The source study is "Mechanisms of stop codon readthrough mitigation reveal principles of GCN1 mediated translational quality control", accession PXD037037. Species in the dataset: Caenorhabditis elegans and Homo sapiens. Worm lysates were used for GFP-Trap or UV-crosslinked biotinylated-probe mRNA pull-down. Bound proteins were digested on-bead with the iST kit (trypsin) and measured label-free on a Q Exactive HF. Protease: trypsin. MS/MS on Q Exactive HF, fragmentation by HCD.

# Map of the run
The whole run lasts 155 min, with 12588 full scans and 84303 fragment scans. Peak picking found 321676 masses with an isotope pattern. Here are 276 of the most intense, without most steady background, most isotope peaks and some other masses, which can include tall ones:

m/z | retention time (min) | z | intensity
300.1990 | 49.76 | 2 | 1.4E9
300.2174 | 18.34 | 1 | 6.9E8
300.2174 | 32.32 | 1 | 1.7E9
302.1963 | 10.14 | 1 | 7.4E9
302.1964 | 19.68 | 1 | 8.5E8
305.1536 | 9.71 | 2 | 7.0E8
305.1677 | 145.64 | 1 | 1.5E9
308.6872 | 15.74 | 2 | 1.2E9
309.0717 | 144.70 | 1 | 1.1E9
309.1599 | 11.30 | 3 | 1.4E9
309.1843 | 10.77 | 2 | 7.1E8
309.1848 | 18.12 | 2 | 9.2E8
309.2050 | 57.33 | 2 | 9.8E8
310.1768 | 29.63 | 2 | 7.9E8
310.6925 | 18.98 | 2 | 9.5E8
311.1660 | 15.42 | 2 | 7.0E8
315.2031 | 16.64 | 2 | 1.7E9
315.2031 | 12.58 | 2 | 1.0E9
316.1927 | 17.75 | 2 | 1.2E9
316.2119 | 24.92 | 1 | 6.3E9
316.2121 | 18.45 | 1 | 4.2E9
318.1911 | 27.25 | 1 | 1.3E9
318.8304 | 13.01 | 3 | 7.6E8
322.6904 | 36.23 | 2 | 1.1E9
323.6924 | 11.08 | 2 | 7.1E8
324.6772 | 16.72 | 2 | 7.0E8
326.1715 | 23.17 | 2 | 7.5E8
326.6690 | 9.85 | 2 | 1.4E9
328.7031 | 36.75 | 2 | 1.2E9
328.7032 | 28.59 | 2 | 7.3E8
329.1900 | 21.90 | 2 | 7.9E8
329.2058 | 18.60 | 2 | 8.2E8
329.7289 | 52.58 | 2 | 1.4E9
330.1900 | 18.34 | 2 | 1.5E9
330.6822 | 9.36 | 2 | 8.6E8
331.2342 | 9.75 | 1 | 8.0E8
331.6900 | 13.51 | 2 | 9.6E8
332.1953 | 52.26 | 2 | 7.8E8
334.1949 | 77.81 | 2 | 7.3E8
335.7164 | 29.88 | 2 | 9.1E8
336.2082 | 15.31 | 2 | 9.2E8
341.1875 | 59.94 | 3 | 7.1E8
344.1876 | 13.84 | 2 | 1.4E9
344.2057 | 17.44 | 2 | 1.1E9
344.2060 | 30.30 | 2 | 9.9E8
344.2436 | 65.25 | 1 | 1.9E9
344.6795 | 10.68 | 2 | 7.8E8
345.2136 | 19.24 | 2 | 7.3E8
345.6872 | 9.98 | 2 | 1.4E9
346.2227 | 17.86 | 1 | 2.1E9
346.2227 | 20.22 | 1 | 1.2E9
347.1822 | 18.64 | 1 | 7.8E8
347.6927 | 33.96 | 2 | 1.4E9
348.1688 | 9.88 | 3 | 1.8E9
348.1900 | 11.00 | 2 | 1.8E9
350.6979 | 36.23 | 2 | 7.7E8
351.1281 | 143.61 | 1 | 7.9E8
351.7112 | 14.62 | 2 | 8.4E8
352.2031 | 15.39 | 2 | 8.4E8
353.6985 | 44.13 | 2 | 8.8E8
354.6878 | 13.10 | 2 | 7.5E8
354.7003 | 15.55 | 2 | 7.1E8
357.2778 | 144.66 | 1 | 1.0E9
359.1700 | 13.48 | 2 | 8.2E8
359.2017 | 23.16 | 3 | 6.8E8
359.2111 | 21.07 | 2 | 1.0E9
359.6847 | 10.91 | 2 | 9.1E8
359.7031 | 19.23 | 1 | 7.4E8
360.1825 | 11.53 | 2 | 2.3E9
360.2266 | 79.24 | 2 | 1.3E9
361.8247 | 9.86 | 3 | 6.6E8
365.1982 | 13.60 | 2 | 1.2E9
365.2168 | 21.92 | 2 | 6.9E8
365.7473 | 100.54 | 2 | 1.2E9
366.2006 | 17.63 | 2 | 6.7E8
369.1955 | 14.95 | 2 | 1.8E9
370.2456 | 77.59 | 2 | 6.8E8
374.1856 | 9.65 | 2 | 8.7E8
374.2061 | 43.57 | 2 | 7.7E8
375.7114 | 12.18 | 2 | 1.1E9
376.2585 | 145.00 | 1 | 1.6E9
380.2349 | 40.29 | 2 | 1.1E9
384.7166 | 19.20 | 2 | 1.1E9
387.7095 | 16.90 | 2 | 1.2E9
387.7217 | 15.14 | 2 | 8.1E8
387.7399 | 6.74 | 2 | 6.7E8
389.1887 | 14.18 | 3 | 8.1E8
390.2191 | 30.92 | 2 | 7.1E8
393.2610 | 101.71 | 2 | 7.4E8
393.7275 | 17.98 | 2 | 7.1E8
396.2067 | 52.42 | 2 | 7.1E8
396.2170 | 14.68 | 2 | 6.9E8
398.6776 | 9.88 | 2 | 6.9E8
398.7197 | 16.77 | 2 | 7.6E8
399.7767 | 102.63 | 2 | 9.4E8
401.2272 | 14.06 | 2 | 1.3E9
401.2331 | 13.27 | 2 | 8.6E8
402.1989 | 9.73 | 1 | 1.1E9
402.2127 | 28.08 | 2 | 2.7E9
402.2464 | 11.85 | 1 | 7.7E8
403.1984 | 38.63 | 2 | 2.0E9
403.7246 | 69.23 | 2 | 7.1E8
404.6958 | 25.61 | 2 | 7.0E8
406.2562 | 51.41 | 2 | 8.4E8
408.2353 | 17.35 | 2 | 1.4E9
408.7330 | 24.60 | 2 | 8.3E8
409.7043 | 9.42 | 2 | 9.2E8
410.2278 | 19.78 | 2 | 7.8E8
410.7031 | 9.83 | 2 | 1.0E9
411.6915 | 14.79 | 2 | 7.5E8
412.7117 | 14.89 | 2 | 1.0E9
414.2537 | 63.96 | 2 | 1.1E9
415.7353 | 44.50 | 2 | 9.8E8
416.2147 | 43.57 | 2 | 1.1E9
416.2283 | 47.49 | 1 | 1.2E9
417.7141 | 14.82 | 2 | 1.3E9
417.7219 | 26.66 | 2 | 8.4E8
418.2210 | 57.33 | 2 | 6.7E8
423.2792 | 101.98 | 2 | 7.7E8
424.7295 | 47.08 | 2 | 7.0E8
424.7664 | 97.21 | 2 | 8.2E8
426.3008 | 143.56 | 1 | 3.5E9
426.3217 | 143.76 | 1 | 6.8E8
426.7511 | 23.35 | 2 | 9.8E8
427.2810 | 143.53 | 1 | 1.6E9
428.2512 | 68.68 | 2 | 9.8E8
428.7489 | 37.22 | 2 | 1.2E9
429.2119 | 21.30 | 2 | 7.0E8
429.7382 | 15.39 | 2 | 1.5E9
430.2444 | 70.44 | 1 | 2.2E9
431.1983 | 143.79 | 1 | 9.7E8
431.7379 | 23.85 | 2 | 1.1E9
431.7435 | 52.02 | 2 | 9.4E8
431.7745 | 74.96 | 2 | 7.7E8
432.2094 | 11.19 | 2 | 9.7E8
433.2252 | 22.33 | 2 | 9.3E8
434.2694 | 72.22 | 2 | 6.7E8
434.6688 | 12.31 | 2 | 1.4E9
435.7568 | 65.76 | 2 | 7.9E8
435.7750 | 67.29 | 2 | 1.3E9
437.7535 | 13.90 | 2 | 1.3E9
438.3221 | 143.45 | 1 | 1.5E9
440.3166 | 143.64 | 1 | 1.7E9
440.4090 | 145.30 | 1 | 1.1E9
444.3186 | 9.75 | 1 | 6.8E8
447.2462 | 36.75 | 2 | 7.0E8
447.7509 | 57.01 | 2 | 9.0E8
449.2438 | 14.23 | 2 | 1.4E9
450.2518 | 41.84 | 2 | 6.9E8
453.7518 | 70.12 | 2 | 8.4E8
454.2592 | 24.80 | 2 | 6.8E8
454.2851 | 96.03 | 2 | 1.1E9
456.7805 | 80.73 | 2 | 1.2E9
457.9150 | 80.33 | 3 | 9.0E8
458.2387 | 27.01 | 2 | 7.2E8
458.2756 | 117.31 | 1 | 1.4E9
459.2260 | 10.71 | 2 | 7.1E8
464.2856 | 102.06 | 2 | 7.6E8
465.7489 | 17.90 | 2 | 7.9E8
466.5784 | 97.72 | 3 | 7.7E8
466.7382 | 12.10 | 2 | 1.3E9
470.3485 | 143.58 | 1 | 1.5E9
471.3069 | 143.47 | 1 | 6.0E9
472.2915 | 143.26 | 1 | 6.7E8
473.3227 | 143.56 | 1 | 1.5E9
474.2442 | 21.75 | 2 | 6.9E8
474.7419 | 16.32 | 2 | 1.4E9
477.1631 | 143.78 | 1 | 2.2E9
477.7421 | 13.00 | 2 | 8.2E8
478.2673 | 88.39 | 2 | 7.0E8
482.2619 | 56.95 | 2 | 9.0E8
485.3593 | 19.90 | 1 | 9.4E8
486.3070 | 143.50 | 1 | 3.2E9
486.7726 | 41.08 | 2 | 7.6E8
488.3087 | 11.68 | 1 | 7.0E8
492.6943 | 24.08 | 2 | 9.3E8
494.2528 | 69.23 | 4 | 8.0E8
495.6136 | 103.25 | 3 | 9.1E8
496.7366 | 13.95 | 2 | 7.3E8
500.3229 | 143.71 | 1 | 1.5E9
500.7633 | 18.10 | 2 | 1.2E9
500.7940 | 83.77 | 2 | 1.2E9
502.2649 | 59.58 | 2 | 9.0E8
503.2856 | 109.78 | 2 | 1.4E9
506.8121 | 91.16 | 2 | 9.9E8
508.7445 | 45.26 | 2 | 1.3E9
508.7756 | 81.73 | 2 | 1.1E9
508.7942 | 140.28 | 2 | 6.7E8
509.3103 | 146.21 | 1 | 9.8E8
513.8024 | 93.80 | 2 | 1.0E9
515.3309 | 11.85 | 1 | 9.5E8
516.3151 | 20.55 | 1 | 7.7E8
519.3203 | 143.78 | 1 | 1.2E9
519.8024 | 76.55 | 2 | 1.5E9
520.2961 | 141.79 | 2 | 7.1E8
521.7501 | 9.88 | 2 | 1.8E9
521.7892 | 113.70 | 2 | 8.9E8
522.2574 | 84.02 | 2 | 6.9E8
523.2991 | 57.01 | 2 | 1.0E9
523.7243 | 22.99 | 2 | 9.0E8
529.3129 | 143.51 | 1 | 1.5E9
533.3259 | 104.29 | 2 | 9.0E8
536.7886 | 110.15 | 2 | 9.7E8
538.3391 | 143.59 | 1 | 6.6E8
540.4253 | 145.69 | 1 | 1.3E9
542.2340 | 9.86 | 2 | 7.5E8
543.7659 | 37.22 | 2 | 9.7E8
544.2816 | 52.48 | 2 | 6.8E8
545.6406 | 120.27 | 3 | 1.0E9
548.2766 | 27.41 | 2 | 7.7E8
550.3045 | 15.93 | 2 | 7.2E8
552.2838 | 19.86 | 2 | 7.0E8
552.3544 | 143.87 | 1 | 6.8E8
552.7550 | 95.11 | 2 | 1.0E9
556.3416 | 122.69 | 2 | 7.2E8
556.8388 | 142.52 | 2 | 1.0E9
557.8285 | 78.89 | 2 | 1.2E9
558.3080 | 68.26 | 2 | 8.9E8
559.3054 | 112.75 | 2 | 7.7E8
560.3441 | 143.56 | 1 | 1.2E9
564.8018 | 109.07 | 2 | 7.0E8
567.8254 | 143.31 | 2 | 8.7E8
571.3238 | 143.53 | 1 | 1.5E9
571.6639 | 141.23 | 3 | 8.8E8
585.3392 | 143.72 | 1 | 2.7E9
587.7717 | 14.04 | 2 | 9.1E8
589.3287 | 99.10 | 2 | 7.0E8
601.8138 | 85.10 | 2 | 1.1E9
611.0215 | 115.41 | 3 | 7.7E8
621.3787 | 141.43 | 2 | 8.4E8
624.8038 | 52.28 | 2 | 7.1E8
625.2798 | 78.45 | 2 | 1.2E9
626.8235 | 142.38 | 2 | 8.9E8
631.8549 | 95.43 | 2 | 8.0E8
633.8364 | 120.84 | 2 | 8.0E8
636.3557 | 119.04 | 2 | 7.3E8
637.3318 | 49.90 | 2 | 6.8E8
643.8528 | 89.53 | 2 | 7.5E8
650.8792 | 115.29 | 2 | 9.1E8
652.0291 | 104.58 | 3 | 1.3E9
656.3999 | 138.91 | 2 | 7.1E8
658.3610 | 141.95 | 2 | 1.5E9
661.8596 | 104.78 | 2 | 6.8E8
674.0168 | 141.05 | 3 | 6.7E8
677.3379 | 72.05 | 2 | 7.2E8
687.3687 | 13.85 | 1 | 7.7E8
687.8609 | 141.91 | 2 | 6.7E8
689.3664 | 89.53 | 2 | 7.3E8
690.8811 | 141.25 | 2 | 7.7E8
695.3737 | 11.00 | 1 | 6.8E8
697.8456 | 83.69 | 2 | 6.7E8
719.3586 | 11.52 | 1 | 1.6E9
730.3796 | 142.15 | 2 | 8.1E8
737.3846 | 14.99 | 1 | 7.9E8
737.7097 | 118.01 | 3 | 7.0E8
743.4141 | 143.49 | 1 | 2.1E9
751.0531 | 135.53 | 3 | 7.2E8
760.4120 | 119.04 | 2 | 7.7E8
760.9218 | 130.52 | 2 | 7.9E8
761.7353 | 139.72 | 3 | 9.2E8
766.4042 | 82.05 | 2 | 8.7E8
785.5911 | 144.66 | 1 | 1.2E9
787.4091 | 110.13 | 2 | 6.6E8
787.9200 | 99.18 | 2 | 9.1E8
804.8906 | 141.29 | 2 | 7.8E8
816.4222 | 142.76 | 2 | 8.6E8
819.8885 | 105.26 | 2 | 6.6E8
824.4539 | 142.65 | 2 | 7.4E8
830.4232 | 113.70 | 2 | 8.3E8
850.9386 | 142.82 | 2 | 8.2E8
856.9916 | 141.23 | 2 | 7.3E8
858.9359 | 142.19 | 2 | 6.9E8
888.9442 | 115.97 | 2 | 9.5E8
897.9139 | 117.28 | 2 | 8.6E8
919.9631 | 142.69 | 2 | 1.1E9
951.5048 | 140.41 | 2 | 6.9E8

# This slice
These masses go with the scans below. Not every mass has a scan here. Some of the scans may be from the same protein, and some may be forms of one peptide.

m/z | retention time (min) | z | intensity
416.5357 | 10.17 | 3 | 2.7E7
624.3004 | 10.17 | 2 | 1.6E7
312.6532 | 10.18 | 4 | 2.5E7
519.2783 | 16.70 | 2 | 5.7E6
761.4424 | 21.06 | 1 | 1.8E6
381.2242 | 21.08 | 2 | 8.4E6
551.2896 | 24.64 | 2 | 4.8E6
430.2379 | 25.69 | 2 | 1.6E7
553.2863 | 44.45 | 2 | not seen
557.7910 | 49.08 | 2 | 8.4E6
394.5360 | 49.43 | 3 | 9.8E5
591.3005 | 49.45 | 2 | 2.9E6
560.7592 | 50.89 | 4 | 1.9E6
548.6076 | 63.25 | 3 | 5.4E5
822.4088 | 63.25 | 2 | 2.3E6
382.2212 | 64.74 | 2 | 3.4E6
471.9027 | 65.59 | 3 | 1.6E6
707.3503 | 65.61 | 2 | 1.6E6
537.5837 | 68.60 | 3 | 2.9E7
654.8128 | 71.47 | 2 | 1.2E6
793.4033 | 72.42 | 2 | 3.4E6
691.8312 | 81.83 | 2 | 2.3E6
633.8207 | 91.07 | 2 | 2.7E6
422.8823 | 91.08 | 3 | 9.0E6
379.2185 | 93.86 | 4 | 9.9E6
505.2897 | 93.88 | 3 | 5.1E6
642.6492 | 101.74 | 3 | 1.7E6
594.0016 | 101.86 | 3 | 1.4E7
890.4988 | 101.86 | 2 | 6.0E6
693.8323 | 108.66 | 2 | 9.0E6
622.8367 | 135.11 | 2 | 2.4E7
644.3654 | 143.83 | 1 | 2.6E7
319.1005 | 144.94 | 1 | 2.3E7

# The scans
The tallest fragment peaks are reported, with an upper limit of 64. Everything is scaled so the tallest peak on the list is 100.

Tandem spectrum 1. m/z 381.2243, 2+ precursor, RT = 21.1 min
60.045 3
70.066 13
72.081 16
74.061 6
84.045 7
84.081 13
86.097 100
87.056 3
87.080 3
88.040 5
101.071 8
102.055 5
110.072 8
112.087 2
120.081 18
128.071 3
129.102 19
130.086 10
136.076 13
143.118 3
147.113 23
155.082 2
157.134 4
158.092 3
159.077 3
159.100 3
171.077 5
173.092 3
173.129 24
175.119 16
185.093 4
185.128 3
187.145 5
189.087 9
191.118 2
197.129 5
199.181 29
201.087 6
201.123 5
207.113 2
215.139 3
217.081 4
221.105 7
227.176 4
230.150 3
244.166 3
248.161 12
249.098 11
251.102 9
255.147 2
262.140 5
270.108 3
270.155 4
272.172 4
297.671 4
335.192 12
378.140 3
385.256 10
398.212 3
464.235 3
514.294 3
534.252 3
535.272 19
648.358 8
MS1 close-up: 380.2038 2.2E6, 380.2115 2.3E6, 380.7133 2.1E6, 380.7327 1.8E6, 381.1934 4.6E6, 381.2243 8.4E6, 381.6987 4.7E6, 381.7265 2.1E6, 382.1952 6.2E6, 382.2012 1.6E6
Annotated peaks:
- y1, 147.113
- y2, 248.161
- y3, 335.192
- y4, 464.235
- y5, 535.272
- y6, 648.358
- b2, 227.176
- y1-H2O, 129.102
- y1-NH3, 130.086
- y2-H2O, 230.150
- a2, 199.181
- int. LA-CO, 157.134
- int. ST-H2O, 171.077
- int. AE-CO, 173.092
- int. LA, 185.128
- int. ST, 189.087
- int. AE, 201.087
- int. ES, 217.081
- immonium S, 60.045
- immonium T, 74.061
- immonium E-H2O, 84.045
- immonium K-NH3, 84.081
- immonium L/I, 86.097
- immonium E, 102.055
Putative IDs: {"LLAESTK": "99%"}
Source protein: Protein HTATIP2 (C33F10.14, Q5DX36)

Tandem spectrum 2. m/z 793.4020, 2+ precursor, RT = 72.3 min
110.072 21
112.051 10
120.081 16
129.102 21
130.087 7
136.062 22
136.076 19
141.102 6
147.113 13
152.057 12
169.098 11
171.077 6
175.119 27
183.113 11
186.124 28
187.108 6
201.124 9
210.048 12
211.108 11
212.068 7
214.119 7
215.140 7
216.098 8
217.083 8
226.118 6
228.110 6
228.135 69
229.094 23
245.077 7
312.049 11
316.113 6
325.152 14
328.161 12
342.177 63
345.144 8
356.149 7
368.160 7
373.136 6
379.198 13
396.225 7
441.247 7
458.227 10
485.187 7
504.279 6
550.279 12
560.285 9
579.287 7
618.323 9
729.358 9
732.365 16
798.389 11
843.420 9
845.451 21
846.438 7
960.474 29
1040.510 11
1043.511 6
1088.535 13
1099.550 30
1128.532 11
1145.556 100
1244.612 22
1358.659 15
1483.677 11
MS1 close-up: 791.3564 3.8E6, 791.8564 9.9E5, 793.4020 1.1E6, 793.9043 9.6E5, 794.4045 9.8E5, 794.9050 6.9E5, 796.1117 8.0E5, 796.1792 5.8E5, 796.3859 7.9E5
Annotated peaks:
- y4, 504.279
- y5, 618.323
- y6, 732.365
- y7, 845.451
- y8, 960.474
- y9, 1088.535
- y10, 1145.556
- y12, 1358.659
- b2, 228.135
- b3, 342.177
- b4, 441.247
- y2-H2O, 217.083
- y10-NH3, 1128.532
- b2-NH3, 211.108
- b3-NH3, 325.152
- int. NV-CO, 186.124
- int. NV, 214.119
- int. NN, 229.094
- int. NNV, 328.161
Putative IDs: {"INNVGQDINNRLES": "99%"}
Source protein: Slit-like 3 protein (CELE_Y53H1B.2, G5EDV7)

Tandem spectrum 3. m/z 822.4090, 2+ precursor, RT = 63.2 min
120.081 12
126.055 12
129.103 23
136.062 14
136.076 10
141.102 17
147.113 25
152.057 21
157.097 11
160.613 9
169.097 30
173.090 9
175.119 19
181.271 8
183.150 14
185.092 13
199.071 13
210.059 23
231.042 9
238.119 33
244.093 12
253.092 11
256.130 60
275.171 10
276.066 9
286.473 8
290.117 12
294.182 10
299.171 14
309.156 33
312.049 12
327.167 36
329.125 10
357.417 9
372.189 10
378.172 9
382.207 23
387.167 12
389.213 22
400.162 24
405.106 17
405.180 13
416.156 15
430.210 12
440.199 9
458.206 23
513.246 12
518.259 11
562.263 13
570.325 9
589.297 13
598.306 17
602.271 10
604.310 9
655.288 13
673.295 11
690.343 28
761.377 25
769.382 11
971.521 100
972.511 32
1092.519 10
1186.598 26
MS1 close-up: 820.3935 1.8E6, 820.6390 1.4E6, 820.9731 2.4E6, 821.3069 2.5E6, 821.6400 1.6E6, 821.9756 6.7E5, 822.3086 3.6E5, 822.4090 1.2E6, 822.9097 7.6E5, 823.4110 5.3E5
Annotated peaks:
- y1, 147.113
- y2, 275.171
- y3, 389.213
- y4, 518.259
- y5, 589.297
- y6, 690.343
- y7, 761.377
- y9, 971.521
- y11, 1186.598
- b2, 169.097
- b3, 256.130
- b4, 327.167
- b5, 458.206
- b7, 673.295
- y1-H2O, 129.103
- y3-NH3, 372.189
- b3-H2O, 238.119
- b4-H2O, 309.156
- b5-H2O, 440.199
- b7-H2O, 655.288
- a2, 141.102
- a4, 299.171
- a5, 430.210
- int. PS-CO, 157.097
- int. PS, 185.092
- int. EN, 244.093
- int. SAM, 290.117
- int. PSAM, 387.167
Putative IDs: {"APSAMSQPIATAENQK": "99%"}
Source protein: Moesin/ezrin/radixin homolog 1 (frm-1, G5EEG8)

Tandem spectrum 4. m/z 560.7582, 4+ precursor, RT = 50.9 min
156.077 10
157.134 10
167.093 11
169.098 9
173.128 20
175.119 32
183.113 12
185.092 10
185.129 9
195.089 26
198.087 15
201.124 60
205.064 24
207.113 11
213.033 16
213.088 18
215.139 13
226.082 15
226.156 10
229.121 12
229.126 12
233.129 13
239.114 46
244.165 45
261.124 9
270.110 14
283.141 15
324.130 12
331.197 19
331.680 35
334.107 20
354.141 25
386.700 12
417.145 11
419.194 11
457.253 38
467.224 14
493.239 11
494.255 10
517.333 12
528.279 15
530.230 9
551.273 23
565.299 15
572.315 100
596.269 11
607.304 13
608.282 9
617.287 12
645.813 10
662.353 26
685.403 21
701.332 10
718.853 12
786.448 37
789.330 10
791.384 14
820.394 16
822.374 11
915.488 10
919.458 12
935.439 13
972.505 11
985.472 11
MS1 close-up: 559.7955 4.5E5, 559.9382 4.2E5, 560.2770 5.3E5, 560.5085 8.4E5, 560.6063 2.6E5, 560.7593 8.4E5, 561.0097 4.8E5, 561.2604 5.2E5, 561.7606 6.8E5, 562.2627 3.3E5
Annotated peaks:
- y2, 244.165
- y3, 331.197
- y4, 494.255
- y5, 565.299
- y6, 662.353
- y6++, 331.680
- y9, 985.472
- y9++, 493.239
- y15++, 822.374
- b2, 239.114
- b3, 354.141
- b4, 467.224
- b5, 596.269
- b14++, 789.330
- y2-H2O, 226.156
- y11-H2O++, 617.287
- int. EHG, 324.130
- int. PAYS, 419.194
Putative IDs: {"THDLEGTSFEHGEHPAYSPK via the M+1 peak": "99%"}
Source protein: Moesin/ezrin/radixin homolog 1 (frm-1, G5EEG8)

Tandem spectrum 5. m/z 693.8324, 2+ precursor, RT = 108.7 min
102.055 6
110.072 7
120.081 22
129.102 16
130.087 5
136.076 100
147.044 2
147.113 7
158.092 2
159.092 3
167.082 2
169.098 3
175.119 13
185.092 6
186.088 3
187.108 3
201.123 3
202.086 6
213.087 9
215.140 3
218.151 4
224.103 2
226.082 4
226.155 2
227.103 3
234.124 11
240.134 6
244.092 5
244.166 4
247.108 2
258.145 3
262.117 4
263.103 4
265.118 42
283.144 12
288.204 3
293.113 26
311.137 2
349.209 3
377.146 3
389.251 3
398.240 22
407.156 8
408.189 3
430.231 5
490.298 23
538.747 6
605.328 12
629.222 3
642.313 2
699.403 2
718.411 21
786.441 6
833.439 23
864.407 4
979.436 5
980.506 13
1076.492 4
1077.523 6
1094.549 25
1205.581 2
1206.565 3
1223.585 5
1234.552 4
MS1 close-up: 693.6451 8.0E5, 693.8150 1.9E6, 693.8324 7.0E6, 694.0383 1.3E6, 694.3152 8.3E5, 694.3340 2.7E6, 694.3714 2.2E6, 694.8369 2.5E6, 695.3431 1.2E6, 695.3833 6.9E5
Annotated peaks:
- y1, 175.119
- y2, 288.204
- y3, 389.251
- y4, 490.298
- y5, 605.328
- y6, 718.411
- y7, 833.439
- y8, 980.506
- y9, 1094.549
- y10, 1223.585
- b2, 293.113
- b3, 407.156
- y1-NH3, 158.092
- y9-NH3, 1077.523
- y10-H2O, 1205.581
- y10-NH3, 1206.565
- a2, 265.118
- int. TL, 215.140
- int. EN-H2O, 226.082
- int. NF-CO, 234.124
- int. EN, 244.092
- int. NF, 262.117
- int. FD, 263.103
- int. NFD, 377.146
- immonium E, 102.055
- immonium F, 120.081
- immonium Y, 136.076
Putative IDs: {"YENFDLDTTLR": "99%"}
Source protein: Slit-like 3 protein (CELE_Y53H1B.2, G5EDV7)

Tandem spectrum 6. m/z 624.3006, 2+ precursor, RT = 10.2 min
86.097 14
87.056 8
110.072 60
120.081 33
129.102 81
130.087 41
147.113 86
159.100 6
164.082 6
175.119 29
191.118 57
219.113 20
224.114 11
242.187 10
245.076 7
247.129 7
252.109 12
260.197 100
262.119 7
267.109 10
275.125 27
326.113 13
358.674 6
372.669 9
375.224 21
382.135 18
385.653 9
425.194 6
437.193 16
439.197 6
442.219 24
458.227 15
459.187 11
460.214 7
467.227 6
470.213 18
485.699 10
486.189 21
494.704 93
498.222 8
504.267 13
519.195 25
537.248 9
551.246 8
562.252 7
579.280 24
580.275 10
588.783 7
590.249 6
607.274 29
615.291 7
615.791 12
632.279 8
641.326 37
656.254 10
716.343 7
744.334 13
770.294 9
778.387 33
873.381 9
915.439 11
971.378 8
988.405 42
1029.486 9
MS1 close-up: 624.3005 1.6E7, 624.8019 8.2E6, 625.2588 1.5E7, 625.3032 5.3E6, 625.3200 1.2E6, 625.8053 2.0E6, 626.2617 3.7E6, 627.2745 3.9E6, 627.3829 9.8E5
Annotated peaks:
- y1, 147.113
- y2, 260.197
- y3, 375.224
- y4, 504.267
- y5, 641.326
- y6, 778.387
- y7, 915.439
- y7++, 458.227
- y8, 1029.486
- y9++, 588.783
- b2, 219.113
- b4, 470.213
- b5, 607.274
- b6, 744.334
- b6++, 372.669
- b7, 873.381
- b7++, 437.193
- b8, 988.405
- b8++, 494.704
- b9++, 551.246
- y1-H2O, 129.102
- y1-NH3, 130.087
- y2-H2O, 242.187
- y9-NH3++, 580.275
- b5-NH3, 590.249
- b8-NH3, 971.378
- b8-H2O++, 485.699
- b8-NH3++, 486.189
- a2, 191.118
- a4, 442.219
- a5, 579.280
- a6, 716.343
- precursor-H2O++, 615.291
- precursor-NH3++, 615.791
- int. NH-CO, 224.114
- int. ED, 245.076
- int. HH-CO, 247.129
- int. NH, 252.109
- int. FN, 262.119
- int. HE, 267.109
- int. HH, 275.125
- int. HED, 382.135
- int. HHED, 519.195
- immonium L/I, 86.097
- immonium N, 87.056
- immonium H, 110.072
- immonium F, 120.081
Putative IDs: {"AFNHHHEDLK": "99%"}
Source protein: Cullin-associated NEDD8-dissociated protein 1 (cand-1, G5ED41)

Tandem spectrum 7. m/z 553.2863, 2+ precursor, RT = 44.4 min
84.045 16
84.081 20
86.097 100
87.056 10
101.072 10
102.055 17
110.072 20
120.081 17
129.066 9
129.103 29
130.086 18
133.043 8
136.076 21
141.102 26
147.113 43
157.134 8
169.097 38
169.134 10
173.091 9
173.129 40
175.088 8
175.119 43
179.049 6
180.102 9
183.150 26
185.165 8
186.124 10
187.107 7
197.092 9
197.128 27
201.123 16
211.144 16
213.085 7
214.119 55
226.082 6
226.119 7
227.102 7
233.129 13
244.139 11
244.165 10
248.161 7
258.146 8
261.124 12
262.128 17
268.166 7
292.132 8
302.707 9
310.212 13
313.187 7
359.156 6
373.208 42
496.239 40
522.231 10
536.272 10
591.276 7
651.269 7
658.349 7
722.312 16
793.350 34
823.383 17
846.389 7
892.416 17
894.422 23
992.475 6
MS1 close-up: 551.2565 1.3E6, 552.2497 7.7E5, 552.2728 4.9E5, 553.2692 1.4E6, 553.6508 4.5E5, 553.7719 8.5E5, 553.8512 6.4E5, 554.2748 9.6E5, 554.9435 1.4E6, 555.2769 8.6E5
Annotated peaks:
- y1, 147.113
- y3, 373.208
- y4, 536.272
- y7, 823.383
- y8, 894.422
- y9++, 496.239
- b2, 211.144
- y1-H2O, 129.103
- y1-NH3, 130.086
- y2-H2O, 258.146
- a2, 183.150
- int. PAG, 226.119
- int. AGTE, 359.156
- immonium E-H2O, 84.045
- immonium K-NH3, 84.081
- immonium L/I, 86.097
- immonium E, 102.055
- immonium Y, 136.076
Putative IDs: {"LPAGTEYPEK via the M+1 peak": "99%"}
Source protein: Moesin/ezrin/radixin homolog 1 (frm-1, G5EEG8)

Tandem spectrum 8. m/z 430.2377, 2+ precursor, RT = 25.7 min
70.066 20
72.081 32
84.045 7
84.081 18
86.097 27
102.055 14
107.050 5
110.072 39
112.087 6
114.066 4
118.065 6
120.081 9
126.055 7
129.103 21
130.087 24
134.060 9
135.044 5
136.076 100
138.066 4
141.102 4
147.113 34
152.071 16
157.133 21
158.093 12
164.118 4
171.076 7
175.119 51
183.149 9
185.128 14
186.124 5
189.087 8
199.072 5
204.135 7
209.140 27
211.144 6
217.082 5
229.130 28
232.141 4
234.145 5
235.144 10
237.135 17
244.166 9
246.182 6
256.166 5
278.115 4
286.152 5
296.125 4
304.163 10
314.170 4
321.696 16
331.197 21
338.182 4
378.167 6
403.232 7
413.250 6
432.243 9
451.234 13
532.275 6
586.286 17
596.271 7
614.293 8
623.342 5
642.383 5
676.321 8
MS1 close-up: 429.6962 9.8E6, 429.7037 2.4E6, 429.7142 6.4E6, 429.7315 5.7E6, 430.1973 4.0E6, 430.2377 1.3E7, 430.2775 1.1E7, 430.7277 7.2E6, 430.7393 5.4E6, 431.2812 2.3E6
Annotated peaks:
- y1, 147.113
- y2, 246.182
- y5, 623.342
- b2, 237.135
- b4, 451.234
- b5, 614.293
- y1-H2O, 129.103
- y1-NH3, 130.087
- a2, 209.140
- int. VVD, 314.170
- int. VDY, 378.167
- immonium V, 72.081
- immonium K-NH3, 84.081
- immonium H, 110.072
- immonium Y, 136.076
Putative IDs: {"HVVDYVK": "98%"}
Source protein: Cullin-associated NEDD8-dissociated protein 1 (cand-1, G5ED41)

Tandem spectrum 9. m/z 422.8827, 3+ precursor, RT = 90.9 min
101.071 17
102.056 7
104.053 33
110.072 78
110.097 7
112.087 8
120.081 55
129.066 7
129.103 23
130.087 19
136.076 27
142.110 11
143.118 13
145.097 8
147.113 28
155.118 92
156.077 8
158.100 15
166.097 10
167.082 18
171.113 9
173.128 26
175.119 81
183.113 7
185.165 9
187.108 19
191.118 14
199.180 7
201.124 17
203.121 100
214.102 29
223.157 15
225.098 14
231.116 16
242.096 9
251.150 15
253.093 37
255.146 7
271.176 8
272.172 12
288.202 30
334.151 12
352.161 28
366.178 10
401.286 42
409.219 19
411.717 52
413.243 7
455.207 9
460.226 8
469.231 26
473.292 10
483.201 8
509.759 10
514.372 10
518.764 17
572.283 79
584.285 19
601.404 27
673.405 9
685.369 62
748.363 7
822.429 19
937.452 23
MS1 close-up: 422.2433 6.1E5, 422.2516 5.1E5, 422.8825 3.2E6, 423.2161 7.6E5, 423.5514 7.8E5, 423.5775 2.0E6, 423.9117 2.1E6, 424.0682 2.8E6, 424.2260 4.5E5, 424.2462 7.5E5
Annotated peaks:
- y1, 175.119
- y3, 409.219
- y4, 572.283
- y5, 685.369
- y6, 822.429
- y6++, 411.717
- y7, 937.452
- y7++, 469.231
- y8++, 518.764
- y9++, 584.285
- b2, 231.116
- y7-H2O++, 460.226
- y8-H2O++, 509.759
- a2, 203.121
- int. HL-CO, 223.157
- int. DH-CO, 225.098
- int. HL, 251.150
- int. DH, 253.093
- int. VDH, 352.161
- int. DHL, 366.178
- int. MVDH, 483.201
- immonium M, 104.053
- immonium H, 110.072
- immonium R-NH3, 112.087
- immonium F, 120.081
- immonium Y, 136.076
Putative IDs: {"VMVDHLYSFR": "99%"}
Source protein: Cullin-associated NEDD8-dissociated protein 1 (cand-1, G5ED41)

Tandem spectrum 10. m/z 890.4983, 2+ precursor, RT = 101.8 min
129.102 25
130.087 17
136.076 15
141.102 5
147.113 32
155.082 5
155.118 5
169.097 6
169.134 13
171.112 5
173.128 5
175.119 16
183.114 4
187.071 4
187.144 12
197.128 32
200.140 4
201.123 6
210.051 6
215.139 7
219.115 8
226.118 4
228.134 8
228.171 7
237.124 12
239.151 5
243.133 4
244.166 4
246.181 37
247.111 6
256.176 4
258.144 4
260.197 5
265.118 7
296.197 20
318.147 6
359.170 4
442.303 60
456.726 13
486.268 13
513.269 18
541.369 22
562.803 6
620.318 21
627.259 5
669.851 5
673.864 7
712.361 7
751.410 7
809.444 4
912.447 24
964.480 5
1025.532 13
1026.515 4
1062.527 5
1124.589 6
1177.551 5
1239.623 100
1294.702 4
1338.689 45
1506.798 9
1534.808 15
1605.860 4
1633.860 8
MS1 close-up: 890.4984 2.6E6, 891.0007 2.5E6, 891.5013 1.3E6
Annotated peaks:
- y1, 147.113
- y2, 246.181
- y4, 442.303
- y5, 541.369
- b2, 256.176
- b4, 486.268
- b6, 712.361
- b8, 912.447
- b8++, 456.726
- b9, 1025.532
- b9++, 513.269
- b10, 1124.589
- b10++, 562.803
- b11, 1239.623
- b11++, 620.318
- b12, 1338.689
- b12++, 669.851
- b14, 1534.808
- b15, 1633.860
- y1-H2O, 129.102
- y1-NH3, 130.087
- y2-H2O, 228.171
- y14-H2O, 1506.798
- b2-NH3, 239.151
- int. VP-CO, 169.134
- int. VP, 197.128
- int. EI-CO, 215.139
- int. EI, 243.133
- int. VPV, 296.197
Putative IDs: {"VRTEPEAEIVDVPVVK": "99%"}
Source protein: Moesin/ezrin/radixin homolog 1 (frm-1, G5EEG8)

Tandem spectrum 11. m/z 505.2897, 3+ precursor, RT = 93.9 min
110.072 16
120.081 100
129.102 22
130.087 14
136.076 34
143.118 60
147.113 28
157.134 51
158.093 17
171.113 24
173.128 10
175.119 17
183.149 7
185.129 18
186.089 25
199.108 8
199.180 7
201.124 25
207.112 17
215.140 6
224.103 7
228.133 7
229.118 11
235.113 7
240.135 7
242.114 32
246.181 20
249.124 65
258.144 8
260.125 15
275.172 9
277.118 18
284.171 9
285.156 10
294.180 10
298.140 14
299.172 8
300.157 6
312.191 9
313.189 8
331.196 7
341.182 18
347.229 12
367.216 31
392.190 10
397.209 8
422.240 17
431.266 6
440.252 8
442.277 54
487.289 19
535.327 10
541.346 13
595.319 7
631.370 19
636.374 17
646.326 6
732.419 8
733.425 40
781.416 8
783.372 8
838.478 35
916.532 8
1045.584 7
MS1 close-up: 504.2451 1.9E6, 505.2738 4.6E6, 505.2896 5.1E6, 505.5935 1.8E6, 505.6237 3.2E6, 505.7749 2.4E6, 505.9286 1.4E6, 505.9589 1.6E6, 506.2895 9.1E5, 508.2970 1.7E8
Annotated peaks:
- y1, 147.113
- y2, 284.171
- y5, 631.370
- y6, 732.419
- y8, 916.532
- y9, 1045.584
- b2, 185.129
- b3, 299.172
- y1-H2O, 129.102
- y1-NH3, 130.087
- a2, 157.134
- immonium H, 110.072
Putative IDs: {"ALNAVEALTPHLHK": "99%"}
Source protein: Beta-catenin-like protein hmp-2 (hmp-2, O44326)

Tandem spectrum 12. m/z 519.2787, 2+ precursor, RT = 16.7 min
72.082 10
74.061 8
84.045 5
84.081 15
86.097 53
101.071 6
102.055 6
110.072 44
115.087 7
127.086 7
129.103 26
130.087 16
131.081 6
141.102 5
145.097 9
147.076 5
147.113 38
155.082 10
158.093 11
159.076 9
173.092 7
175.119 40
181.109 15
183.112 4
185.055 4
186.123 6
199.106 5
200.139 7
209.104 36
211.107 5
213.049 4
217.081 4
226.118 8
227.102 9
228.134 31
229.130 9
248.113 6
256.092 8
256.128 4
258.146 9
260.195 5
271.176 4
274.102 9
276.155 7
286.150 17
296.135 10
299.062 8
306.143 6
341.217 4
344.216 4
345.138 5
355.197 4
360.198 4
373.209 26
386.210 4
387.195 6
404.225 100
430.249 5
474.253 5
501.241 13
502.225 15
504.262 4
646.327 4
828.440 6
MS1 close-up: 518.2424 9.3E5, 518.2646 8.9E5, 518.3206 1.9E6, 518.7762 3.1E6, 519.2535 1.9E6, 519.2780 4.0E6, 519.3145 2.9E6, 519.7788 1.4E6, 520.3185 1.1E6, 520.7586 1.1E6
Annotated peaks:
- y1, 147.113
- y2, 276.155
- y3, 373.209
- y4, 474.253
- y8, 828.440
- b2, 209.104
- b3, 296.135
- y1-H2O, 129.103
- y1-NH3, 130.087
- y2-H2O, 258.146
- y3-H2O, 355.197
- b7-H2O, 646.327
- a2, 181.109
- int. ASP, 256.128
- immonium V, 72.082
- immonium T, 74.061
- immonium E-H2O, 84.045
- immonium K-NH3, 84.081
- immonium E, 102.055
- immonium H, 110.072
Putative IDs: {"HASPVATPEK via the M+1 peak": "99%"}
Source protein: Moesin/ezrin/radixin homolog 1 (frm-1, G5EEG8)

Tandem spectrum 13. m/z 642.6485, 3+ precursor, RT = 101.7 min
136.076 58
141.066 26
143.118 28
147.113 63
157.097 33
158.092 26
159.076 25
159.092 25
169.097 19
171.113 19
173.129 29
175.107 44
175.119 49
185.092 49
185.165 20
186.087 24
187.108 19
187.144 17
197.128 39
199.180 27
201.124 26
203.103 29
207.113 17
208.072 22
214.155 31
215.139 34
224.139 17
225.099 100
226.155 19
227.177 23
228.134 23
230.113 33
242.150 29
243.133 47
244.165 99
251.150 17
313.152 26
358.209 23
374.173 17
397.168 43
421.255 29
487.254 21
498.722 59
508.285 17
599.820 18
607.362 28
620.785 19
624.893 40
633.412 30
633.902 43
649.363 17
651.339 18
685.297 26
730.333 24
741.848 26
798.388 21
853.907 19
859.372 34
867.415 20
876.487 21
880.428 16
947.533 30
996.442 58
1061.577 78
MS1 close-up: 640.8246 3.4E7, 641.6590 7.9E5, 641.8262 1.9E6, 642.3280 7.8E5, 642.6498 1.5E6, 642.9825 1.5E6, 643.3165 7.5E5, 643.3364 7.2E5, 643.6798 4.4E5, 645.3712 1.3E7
Annotated peaks:
- y1, 147.113
- y2, 244.165
- y3, 358.209
- y4, 487.254
- y6, 730.333
- y7, 859.372
- y8, 996.442
- y8++, 498.722
- y10++, 620.785
- y11++, 685.297
- y12++, 741.848
- y13++, 798.388
- b2, 203.103
- y2-H2O, 226.155
- y14-NH3++, 853.907
- b2-H2O, 185.092
- b3-H2O, 313.152
- a2, 175.107
- int. LEM, 374.173
Putative IDs: {"TTQLLEMIHENEENPK": "99%"}
Source protein: tRNA (cytosine(34)-C(5))-methyltransferase (nsun-2, Q9BL15)

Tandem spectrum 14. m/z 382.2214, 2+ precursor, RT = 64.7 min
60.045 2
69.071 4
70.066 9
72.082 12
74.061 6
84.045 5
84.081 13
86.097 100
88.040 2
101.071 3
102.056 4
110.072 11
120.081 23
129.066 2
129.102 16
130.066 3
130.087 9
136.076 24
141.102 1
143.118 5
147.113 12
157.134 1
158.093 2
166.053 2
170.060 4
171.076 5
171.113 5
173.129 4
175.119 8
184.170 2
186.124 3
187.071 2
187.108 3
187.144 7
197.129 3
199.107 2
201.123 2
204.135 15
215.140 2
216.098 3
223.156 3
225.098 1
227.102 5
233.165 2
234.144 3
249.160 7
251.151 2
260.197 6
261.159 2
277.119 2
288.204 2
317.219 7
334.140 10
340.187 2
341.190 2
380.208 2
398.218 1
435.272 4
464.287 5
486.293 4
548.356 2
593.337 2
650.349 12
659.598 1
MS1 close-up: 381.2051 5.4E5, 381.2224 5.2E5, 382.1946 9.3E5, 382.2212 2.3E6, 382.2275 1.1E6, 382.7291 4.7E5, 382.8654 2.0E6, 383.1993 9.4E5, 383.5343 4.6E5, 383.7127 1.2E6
Annotated peaks:
- y1, 147.113
- y2, 204.135
- y3, 317.219
- y4, 464.287
- y6, 650.349
- b2, 171.113
- y1-H2O, 129.102
- y1-NH3, 130.087
- y2-H2O, 186.124
- y2-NH3, 187.108
- a2, 143.118
- int. GE, 187.071
- int. FL-CO, 233.165
- int. FL, 261.159
- int. EF, 277.119
- int. GEF, 334.140
- immonium E-H2O, 84.045
- immonium K-NH3, 84.081
- immonium L/I, 86.097
- immonium E, 102.056
- immonium F, 120.081
Putative IDs: {"IGEFLGK": "95%"}
Source protein: Protein HTATIP2 (C33F10.14, Q5DX36)

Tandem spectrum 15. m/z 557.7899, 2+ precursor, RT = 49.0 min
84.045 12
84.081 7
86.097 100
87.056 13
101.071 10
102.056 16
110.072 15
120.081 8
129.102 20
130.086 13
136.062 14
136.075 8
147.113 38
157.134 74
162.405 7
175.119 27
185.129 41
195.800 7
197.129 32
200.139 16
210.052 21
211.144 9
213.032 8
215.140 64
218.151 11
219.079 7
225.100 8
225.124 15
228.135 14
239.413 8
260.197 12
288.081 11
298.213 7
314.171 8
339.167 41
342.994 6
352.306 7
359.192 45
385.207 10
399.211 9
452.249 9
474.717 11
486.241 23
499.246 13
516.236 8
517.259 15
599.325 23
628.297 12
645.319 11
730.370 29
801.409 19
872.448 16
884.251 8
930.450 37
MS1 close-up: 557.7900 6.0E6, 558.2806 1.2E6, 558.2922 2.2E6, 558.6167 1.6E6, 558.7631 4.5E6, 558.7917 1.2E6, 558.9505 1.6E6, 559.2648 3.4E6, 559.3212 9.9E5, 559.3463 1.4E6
Annotated peaks:
- y1, 175.119
- y3, 399.211
- y4, 486.241
- y5, 599.325
- y6, 730.370
- y7, 801.409
- y8, 930.450
- b2, 185.129
- b3, 314.171
- b4, 385.207
- a2, 157.134
- int. SH, 225.100
- immonium E-H2O, 84.045
- immonium L/I, 86.097
- immonium E, 102.056
- immonium H, 110.072
Putative IDs: {"AIEAMISSHR": "99%"}
Source protein: Cullin-associated NEDD8-dissociated protein 1 (cand-1, G5ED41)

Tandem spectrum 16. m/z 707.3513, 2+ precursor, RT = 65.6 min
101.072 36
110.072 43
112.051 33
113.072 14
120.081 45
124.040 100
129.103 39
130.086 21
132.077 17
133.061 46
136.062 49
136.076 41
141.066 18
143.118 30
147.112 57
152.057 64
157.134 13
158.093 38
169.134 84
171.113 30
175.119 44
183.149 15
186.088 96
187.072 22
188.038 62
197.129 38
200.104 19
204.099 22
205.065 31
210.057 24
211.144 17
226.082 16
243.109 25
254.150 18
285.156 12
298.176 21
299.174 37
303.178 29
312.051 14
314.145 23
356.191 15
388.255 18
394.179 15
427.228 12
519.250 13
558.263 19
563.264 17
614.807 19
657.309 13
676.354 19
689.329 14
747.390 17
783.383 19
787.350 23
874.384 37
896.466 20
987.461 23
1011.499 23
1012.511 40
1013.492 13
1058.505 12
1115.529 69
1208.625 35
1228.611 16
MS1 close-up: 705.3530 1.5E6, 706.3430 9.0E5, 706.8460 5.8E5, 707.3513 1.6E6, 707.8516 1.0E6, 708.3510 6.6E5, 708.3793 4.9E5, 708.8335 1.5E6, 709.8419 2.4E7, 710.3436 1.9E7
Annotated peaks:
- y1, 175.119
- y2, 303.178
- y4, 519.250
- y6, 787.350
- y6++, 394.179
- y7, 874.384
- y8, 987.461
- y9, 1058.505
- y10, 1115.529
- y10++, 558.263
- y11, 1228.611
- y11++, 614.807
- b2, 186.088
- b3, 299.174
- b4, 356.191
- b5, 427.228
- b8-NH3, 747.390
- a2, 158.093
- immonium Q, 101.072
- immonium H, 110.072
Putative IDs: {"NAIGALSHMSEQR": "99%"}
Source protein: Beta-catenin-like protein hmp-2 (hmp-2, O44326)

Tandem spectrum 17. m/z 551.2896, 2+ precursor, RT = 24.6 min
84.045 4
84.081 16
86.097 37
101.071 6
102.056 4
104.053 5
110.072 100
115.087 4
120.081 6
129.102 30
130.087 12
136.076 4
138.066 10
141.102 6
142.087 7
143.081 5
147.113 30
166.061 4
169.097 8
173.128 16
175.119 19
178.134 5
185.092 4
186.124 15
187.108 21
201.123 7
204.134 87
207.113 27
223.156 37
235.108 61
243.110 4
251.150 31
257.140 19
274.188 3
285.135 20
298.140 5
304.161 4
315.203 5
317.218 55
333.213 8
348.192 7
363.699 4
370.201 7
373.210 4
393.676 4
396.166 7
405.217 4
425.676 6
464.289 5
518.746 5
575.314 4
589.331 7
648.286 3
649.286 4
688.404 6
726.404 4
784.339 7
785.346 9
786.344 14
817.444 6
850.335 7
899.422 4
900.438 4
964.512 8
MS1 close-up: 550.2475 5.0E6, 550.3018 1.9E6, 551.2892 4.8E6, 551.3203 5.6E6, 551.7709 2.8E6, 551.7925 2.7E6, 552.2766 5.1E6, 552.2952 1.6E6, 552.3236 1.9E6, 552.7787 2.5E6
Annotated peaks:
- y1, 147.113
- y2, 333.213
- y5, 575.314
- y6, 688.404
- y7, 817.444
- y8, 964.512
- b2, 285.135
- y1-H2O, 129.102
- y1-NH3, 130.087
- y2-H2O, 315.203
- b3-H2O, 396.166
- a2, 257.140
- int. GGQ, 243.110
- immonium E-H2O, 84.045
- immonium K-NH3, 84.081
- immonium L/I, 86.097
- immonium Q, 101.071
- immonium E, 102.056
- immonium H, 110.072
- immonium F, 120.081
Putative IDs: {"HFELGGQK(cm)K": "75%"}
Source protein: Large ribosomal subunit protein eL42 (rpl-36A, P48166), if the peptide is right

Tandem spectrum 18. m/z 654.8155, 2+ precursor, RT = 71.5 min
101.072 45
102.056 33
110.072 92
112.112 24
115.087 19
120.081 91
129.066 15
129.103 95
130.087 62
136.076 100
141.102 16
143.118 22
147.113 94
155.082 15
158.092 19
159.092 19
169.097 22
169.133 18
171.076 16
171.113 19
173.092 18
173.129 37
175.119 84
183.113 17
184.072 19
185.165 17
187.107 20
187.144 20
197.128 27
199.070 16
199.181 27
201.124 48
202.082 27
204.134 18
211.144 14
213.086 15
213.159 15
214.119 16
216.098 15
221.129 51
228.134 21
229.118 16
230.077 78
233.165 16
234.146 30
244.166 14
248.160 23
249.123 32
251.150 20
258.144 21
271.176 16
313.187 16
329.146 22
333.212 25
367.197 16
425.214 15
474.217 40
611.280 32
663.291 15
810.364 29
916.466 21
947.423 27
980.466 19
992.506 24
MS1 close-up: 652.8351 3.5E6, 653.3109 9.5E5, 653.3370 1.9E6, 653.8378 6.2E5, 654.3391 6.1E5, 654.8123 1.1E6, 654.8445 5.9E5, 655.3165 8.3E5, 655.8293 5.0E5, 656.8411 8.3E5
Annotated peaks:
- y1, 147.113
- y2, 204.134
- y6, 663.291
- y7, 810.364
- y8, 947.423
- y8++, 474.217
- b2, 249.123
- y1-H2O, 129.103
- y1-NH3, 130.087
- y2-NH3, 187.107
- a2, 221.129
- immonium Q, 101.072
- immonium E, 102.056
- immonium H, 110.072
- immonium F, 120.081
Putative IDs: {"TFLHFDEQSGK": "99%"}
Source protein: Protein transport protein sec-16A.1 (sec-16A.1, P34643)

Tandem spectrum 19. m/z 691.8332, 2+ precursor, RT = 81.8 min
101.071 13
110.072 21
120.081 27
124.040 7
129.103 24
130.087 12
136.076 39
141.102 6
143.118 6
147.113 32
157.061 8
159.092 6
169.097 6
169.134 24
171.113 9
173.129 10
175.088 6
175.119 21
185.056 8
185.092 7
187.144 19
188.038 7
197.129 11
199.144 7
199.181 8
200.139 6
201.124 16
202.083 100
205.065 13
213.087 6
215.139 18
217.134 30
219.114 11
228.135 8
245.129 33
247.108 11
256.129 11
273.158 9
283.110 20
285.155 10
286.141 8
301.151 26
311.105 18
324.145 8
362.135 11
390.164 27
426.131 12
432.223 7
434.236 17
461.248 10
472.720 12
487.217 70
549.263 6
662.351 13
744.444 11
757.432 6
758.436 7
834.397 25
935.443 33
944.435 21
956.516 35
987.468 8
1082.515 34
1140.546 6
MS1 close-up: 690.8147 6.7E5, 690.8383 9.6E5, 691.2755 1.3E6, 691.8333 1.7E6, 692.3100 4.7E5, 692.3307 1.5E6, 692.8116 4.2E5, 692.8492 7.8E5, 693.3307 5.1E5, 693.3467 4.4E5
Annotated peaks:
- y1, 175.119
- y4, 434.236
- y6, 662.351
- y9, 935.443
- y10, 1082.515
- b2, 202.083
- b3, 301.151
- b5, 549.263
- b8, 834.397
- b2-NH3, 185.056
- a3, 273.158
- int. GDL, 286.141
- immonium F, 120.081
Putative IDs: {"SNVFTGDLDTTGR": "99%"}
Source protein: Moesin/ezrin/radixin homolog 1 (frm-1, G5EEG8)

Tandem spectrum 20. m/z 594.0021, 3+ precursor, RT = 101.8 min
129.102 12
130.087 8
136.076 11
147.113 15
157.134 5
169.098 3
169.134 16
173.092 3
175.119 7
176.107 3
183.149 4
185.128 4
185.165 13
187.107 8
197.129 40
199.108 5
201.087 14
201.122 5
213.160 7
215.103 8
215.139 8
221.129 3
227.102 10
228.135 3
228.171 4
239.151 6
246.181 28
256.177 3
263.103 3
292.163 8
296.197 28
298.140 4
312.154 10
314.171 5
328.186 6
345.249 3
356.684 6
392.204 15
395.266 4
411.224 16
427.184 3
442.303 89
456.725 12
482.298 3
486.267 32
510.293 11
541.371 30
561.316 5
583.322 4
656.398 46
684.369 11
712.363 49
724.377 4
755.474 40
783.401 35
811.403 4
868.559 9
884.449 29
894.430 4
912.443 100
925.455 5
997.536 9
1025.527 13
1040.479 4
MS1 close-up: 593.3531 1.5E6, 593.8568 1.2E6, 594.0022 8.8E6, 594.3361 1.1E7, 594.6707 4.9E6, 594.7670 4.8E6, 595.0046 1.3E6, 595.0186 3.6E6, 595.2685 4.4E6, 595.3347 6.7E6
Same neutral mass as scan 10, at another charge and at about the same time. Recurring here: that scan's b6, b8, b8++, b9, y1, y2, y4 and y5.
Annotated peaks:
- y1, 147.113
- y2, 246.181
- y3, 345.249
- y4, 442.303
- y5, 541.371
- y6, 656.398
- y7, 755.474
- y8, 868.559
- b2, 256.177
- b4, 486.267
- b5, 583.322
- b5++, 292.163
- b6, 712.363
- b6++, 356.684
- b7, 783.401
- b7++, 392.204
- b8, 912.443
- b8++, 456.725
- b9, 1025.527
- y1-H2O, 129.102
- y1-NH3, 130.087
- y2-H2O, 228.171
- b2-NH3, 239.151
- b8-H2O, 894.430
- a6, 684.369
- a8, 884.449
- a9, 997.536
- int. VP-CO, 169.134
- int. EA-CO, 173.092
- int. IV-CO, 185.165
- int. VD-CO, 187.107
- int. VP, 197.129
- int. EP-CO, 199.108
- int. EA, 201.087
- int. IV, 213.160
- int. VD, 215.103
- int. EP, 227.102
- int. VPV, 296.197
- int. PEA, 298.140
- int. DVP, 312.154
- int. AEI, 314.171
- int. IVD, 328.186
- int. VPVV, 395.266
- int. VDVP, 411.224
- int. EPEA, 427.184
Putative IDs: {"VRTEPEAEIVDVPVVK": "99%"}
Source protein: Moesin/ezrin/radixin homolog 1 (frm-1, G5EEG8)

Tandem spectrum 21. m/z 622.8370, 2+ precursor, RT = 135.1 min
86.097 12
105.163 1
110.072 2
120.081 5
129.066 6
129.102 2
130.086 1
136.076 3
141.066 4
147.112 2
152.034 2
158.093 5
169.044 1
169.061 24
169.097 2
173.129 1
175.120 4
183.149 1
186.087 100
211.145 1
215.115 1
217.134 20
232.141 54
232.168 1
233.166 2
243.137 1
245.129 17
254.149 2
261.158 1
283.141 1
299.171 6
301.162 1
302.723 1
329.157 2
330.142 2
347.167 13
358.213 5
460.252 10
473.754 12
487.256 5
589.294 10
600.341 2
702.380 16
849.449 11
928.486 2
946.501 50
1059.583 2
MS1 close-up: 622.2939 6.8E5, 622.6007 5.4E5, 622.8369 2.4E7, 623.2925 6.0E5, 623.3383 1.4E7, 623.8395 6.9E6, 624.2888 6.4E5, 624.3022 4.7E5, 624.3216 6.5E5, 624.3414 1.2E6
Annotated peaks: nothing assigned
Putative IDs: unidentified

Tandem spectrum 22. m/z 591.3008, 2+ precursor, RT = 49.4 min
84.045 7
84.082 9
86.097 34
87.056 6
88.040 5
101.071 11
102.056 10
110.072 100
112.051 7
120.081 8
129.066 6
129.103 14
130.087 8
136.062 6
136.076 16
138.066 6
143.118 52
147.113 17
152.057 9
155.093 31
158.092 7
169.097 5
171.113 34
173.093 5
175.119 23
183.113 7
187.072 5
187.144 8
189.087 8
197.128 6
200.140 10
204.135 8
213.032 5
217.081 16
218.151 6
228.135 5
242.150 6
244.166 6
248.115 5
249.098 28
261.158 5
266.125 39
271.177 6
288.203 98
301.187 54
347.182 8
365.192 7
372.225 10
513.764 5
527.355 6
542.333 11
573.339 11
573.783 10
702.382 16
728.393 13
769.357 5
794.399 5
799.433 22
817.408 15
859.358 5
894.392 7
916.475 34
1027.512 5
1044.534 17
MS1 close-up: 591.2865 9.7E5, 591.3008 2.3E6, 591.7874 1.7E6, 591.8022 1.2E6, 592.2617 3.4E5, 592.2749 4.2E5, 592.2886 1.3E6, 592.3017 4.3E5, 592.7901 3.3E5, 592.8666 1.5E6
Annotated peaks:
- y1, 175.119
- y2, 288.203
- y5, 573.339
- y6, 702.382
- y7, 817.408
- y8, 916.475
- y9, 1044.534
- b2, 266.125
- b3, 365.192
- b8, 894.392
- y1-NH3, 158.092
- y2-NH3, 271.177
- y9-NH3, 1027.512
- y9-H2O++, 513.764
- b2-H2O, 248.115
- b2-NH3, 249.098
- b3-H2O, 347.182
- int. GL-CO, 143.118
- int. GL, 171.113
- int. EG, 187.072
- int. QV-CO, 200.140
- int. QV, 228.135
- immonium E-H2O, 84.045
- immonium L/I, 86.097
- immonium D, 88.040
- immonium Q, 101.071
- immonium E, 102.056
- immonium H, 110.072
Putative IDs: {"HQVDEGLDLR": "99%"}
Source protein: Cullin-associated NEDD8-dissociated protein 1 (cand-1, G5ED41)

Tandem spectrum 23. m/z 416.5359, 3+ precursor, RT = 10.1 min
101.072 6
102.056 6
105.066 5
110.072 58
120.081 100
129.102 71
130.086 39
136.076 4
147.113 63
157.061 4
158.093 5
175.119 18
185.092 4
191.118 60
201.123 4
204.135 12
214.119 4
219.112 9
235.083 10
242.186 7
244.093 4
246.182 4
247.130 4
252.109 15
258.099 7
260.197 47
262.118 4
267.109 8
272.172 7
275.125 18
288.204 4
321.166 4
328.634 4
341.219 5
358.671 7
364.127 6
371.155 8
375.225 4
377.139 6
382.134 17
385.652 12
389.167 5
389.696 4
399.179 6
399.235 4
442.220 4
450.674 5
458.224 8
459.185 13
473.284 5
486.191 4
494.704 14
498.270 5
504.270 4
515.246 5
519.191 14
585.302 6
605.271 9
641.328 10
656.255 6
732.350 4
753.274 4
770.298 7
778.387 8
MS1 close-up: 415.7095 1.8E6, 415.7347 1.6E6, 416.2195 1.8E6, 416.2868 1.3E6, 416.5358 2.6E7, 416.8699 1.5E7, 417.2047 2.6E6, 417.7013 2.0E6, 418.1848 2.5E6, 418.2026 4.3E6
The same neutral mass as scan 6, at another charge and at about the same time. The peaks in common include scan 6's b8++, y1, y2, y3, y4, y5, y6 and y7++.
Annotated peaks:
- y1, 147.113
- y2, 260.197
- y3, 375.225
- y4, 504.270
- y5, 641.328
- y5++, 321.166
- y6, 778.387
- y6++, 389.696
- y7++, 458.224
- y8++, 515.246
- b2, 219.112
- b8++, 494.704
- y1-H2O, 129.102
- y1-NH3, 130.086
- y2-H2O, 242.186
- b8-NH3++, 486.191
- a2, 191.118
- int. HH-CO, 247.130
- int. NH, 252.109
- int. FN, 262.118
- int. HE, 267.109
- int. HH, 275.125
- int. HED-H2O, 364.127
- int. HED, 382.134
- int. NHH, 389.167
- int. FNH, 399.179
- int. HHED, 519.191
- immonium E, 102.056
- immonium H, 110.072
- immonium F, 120.081
Putative IDs: {"AFNHHHEDLK": "99%"}
Source protein: Cullin-associated NEDD8-dissociated protein 1 (cand-1, G5ED41)

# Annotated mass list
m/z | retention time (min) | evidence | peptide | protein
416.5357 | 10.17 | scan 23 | AFNHHHEDLK | cand-1
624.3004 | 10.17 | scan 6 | AFNHHHEDLK | cand-1
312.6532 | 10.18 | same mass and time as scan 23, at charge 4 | AFNHHHEDLK | cand-1
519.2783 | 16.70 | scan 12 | HASPVATPEK via the M+1 peak | frm-1
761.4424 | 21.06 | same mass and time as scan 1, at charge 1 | LLAESTK | C33F10.14
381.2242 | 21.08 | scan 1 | LLAESTK | C33F10.14
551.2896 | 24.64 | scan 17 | HFELGGQK(cm)K (uncertain) | rpl-36A, if the peptide is right
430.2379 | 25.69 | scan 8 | HVVDYVK | cand-1
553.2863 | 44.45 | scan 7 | LPAGTEYPEK via the M+1 peak | frm-1
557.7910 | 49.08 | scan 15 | AIEAMISSHR | cand-1
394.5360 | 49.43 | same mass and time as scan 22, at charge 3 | HQVDEGLDLR | cand-1
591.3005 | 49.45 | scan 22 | HQVDEGLDLR | cand-1
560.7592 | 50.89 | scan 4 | THDLEGTSFEHGEHPAYSPK via the M+1 peak | frm-1
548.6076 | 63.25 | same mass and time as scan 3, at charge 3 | APSAMSQPIATAENQK | frm-1
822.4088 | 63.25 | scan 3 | APSAMSQPIATAENQK | frm-1
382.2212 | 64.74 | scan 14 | IGEFLGK | C33F10.14
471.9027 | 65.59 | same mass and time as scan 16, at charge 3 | NAIGALSHMSEQR | hmp-2
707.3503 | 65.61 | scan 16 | NAIGALSHMSEQR | hmp-2
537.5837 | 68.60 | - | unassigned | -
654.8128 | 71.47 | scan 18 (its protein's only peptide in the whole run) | TFLHFDEQSGK | sec-16A.1 (rests on one peptide)
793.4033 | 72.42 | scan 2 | INNVGQDINNRLES | Slit-like 3 protein (G5EDV7)
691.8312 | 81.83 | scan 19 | SNVFTGDLDTTGR | frm-1
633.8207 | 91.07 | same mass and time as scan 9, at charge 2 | VMVDHLYSFR | cand-1
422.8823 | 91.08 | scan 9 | VMVDHLYSFR | cand-1
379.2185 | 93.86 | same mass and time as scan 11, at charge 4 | ALNAVEALTPHLHK | hmp-2
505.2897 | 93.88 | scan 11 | ALNAVEALTPHLHK | hmp-2
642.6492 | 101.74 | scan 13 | TTQLLEMIHENEENPK | nsun-2
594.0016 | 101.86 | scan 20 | VRTEPEAEIVDVPVVK | frm-1
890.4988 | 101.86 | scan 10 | VRTEPEAEIVDVPVVK | frm-1
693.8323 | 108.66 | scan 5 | YENFDLDTTLR | Slit-like 3 protein (G5EDV7)
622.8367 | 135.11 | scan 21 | unassigned | -
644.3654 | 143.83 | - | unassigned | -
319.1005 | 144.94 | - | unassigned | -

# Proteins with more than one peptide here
- Scans 1 and 14: 2 peptides of Protein HTATIP2 (C33F10.14, Q5DX36). These scans cover residues 20-26 and 160-166 of its 218 residues.
- Scans 2 and 5: 2 peptides of Slit-like 3 protein (CELE_Y53H1B.2, G5EDV7). These scans cover residues 157-167 and 180-193 of its 222 residues.
- Scans 3, 4, 7, 10, 12, 19 and 20: 6 peptides of Moesin/ezrin/radixin homolog 1 (frm-1, G5EEG8). These scans cover residues 355-370, 1034-1056, 1142-1151, 1181-1196 and 1447-1466 of its 4648 residues.
- Scans 6, 8, 9, 15, 22 and 23: 5 peptides of Cullin-associated NEDD8-dissociated protein 1 (cand-1, G5ED41). These scans cover residues 179-188, 362-371, 680-686, 896-905 and 1113-1122 of its 1274 residues.
- Scans 11 and 16: 2 peptides of Beta-catenin-like protein hmp-2 (hmp-2, O44326). These scans cover residues 141-153 and 203-216 of its 678 residues.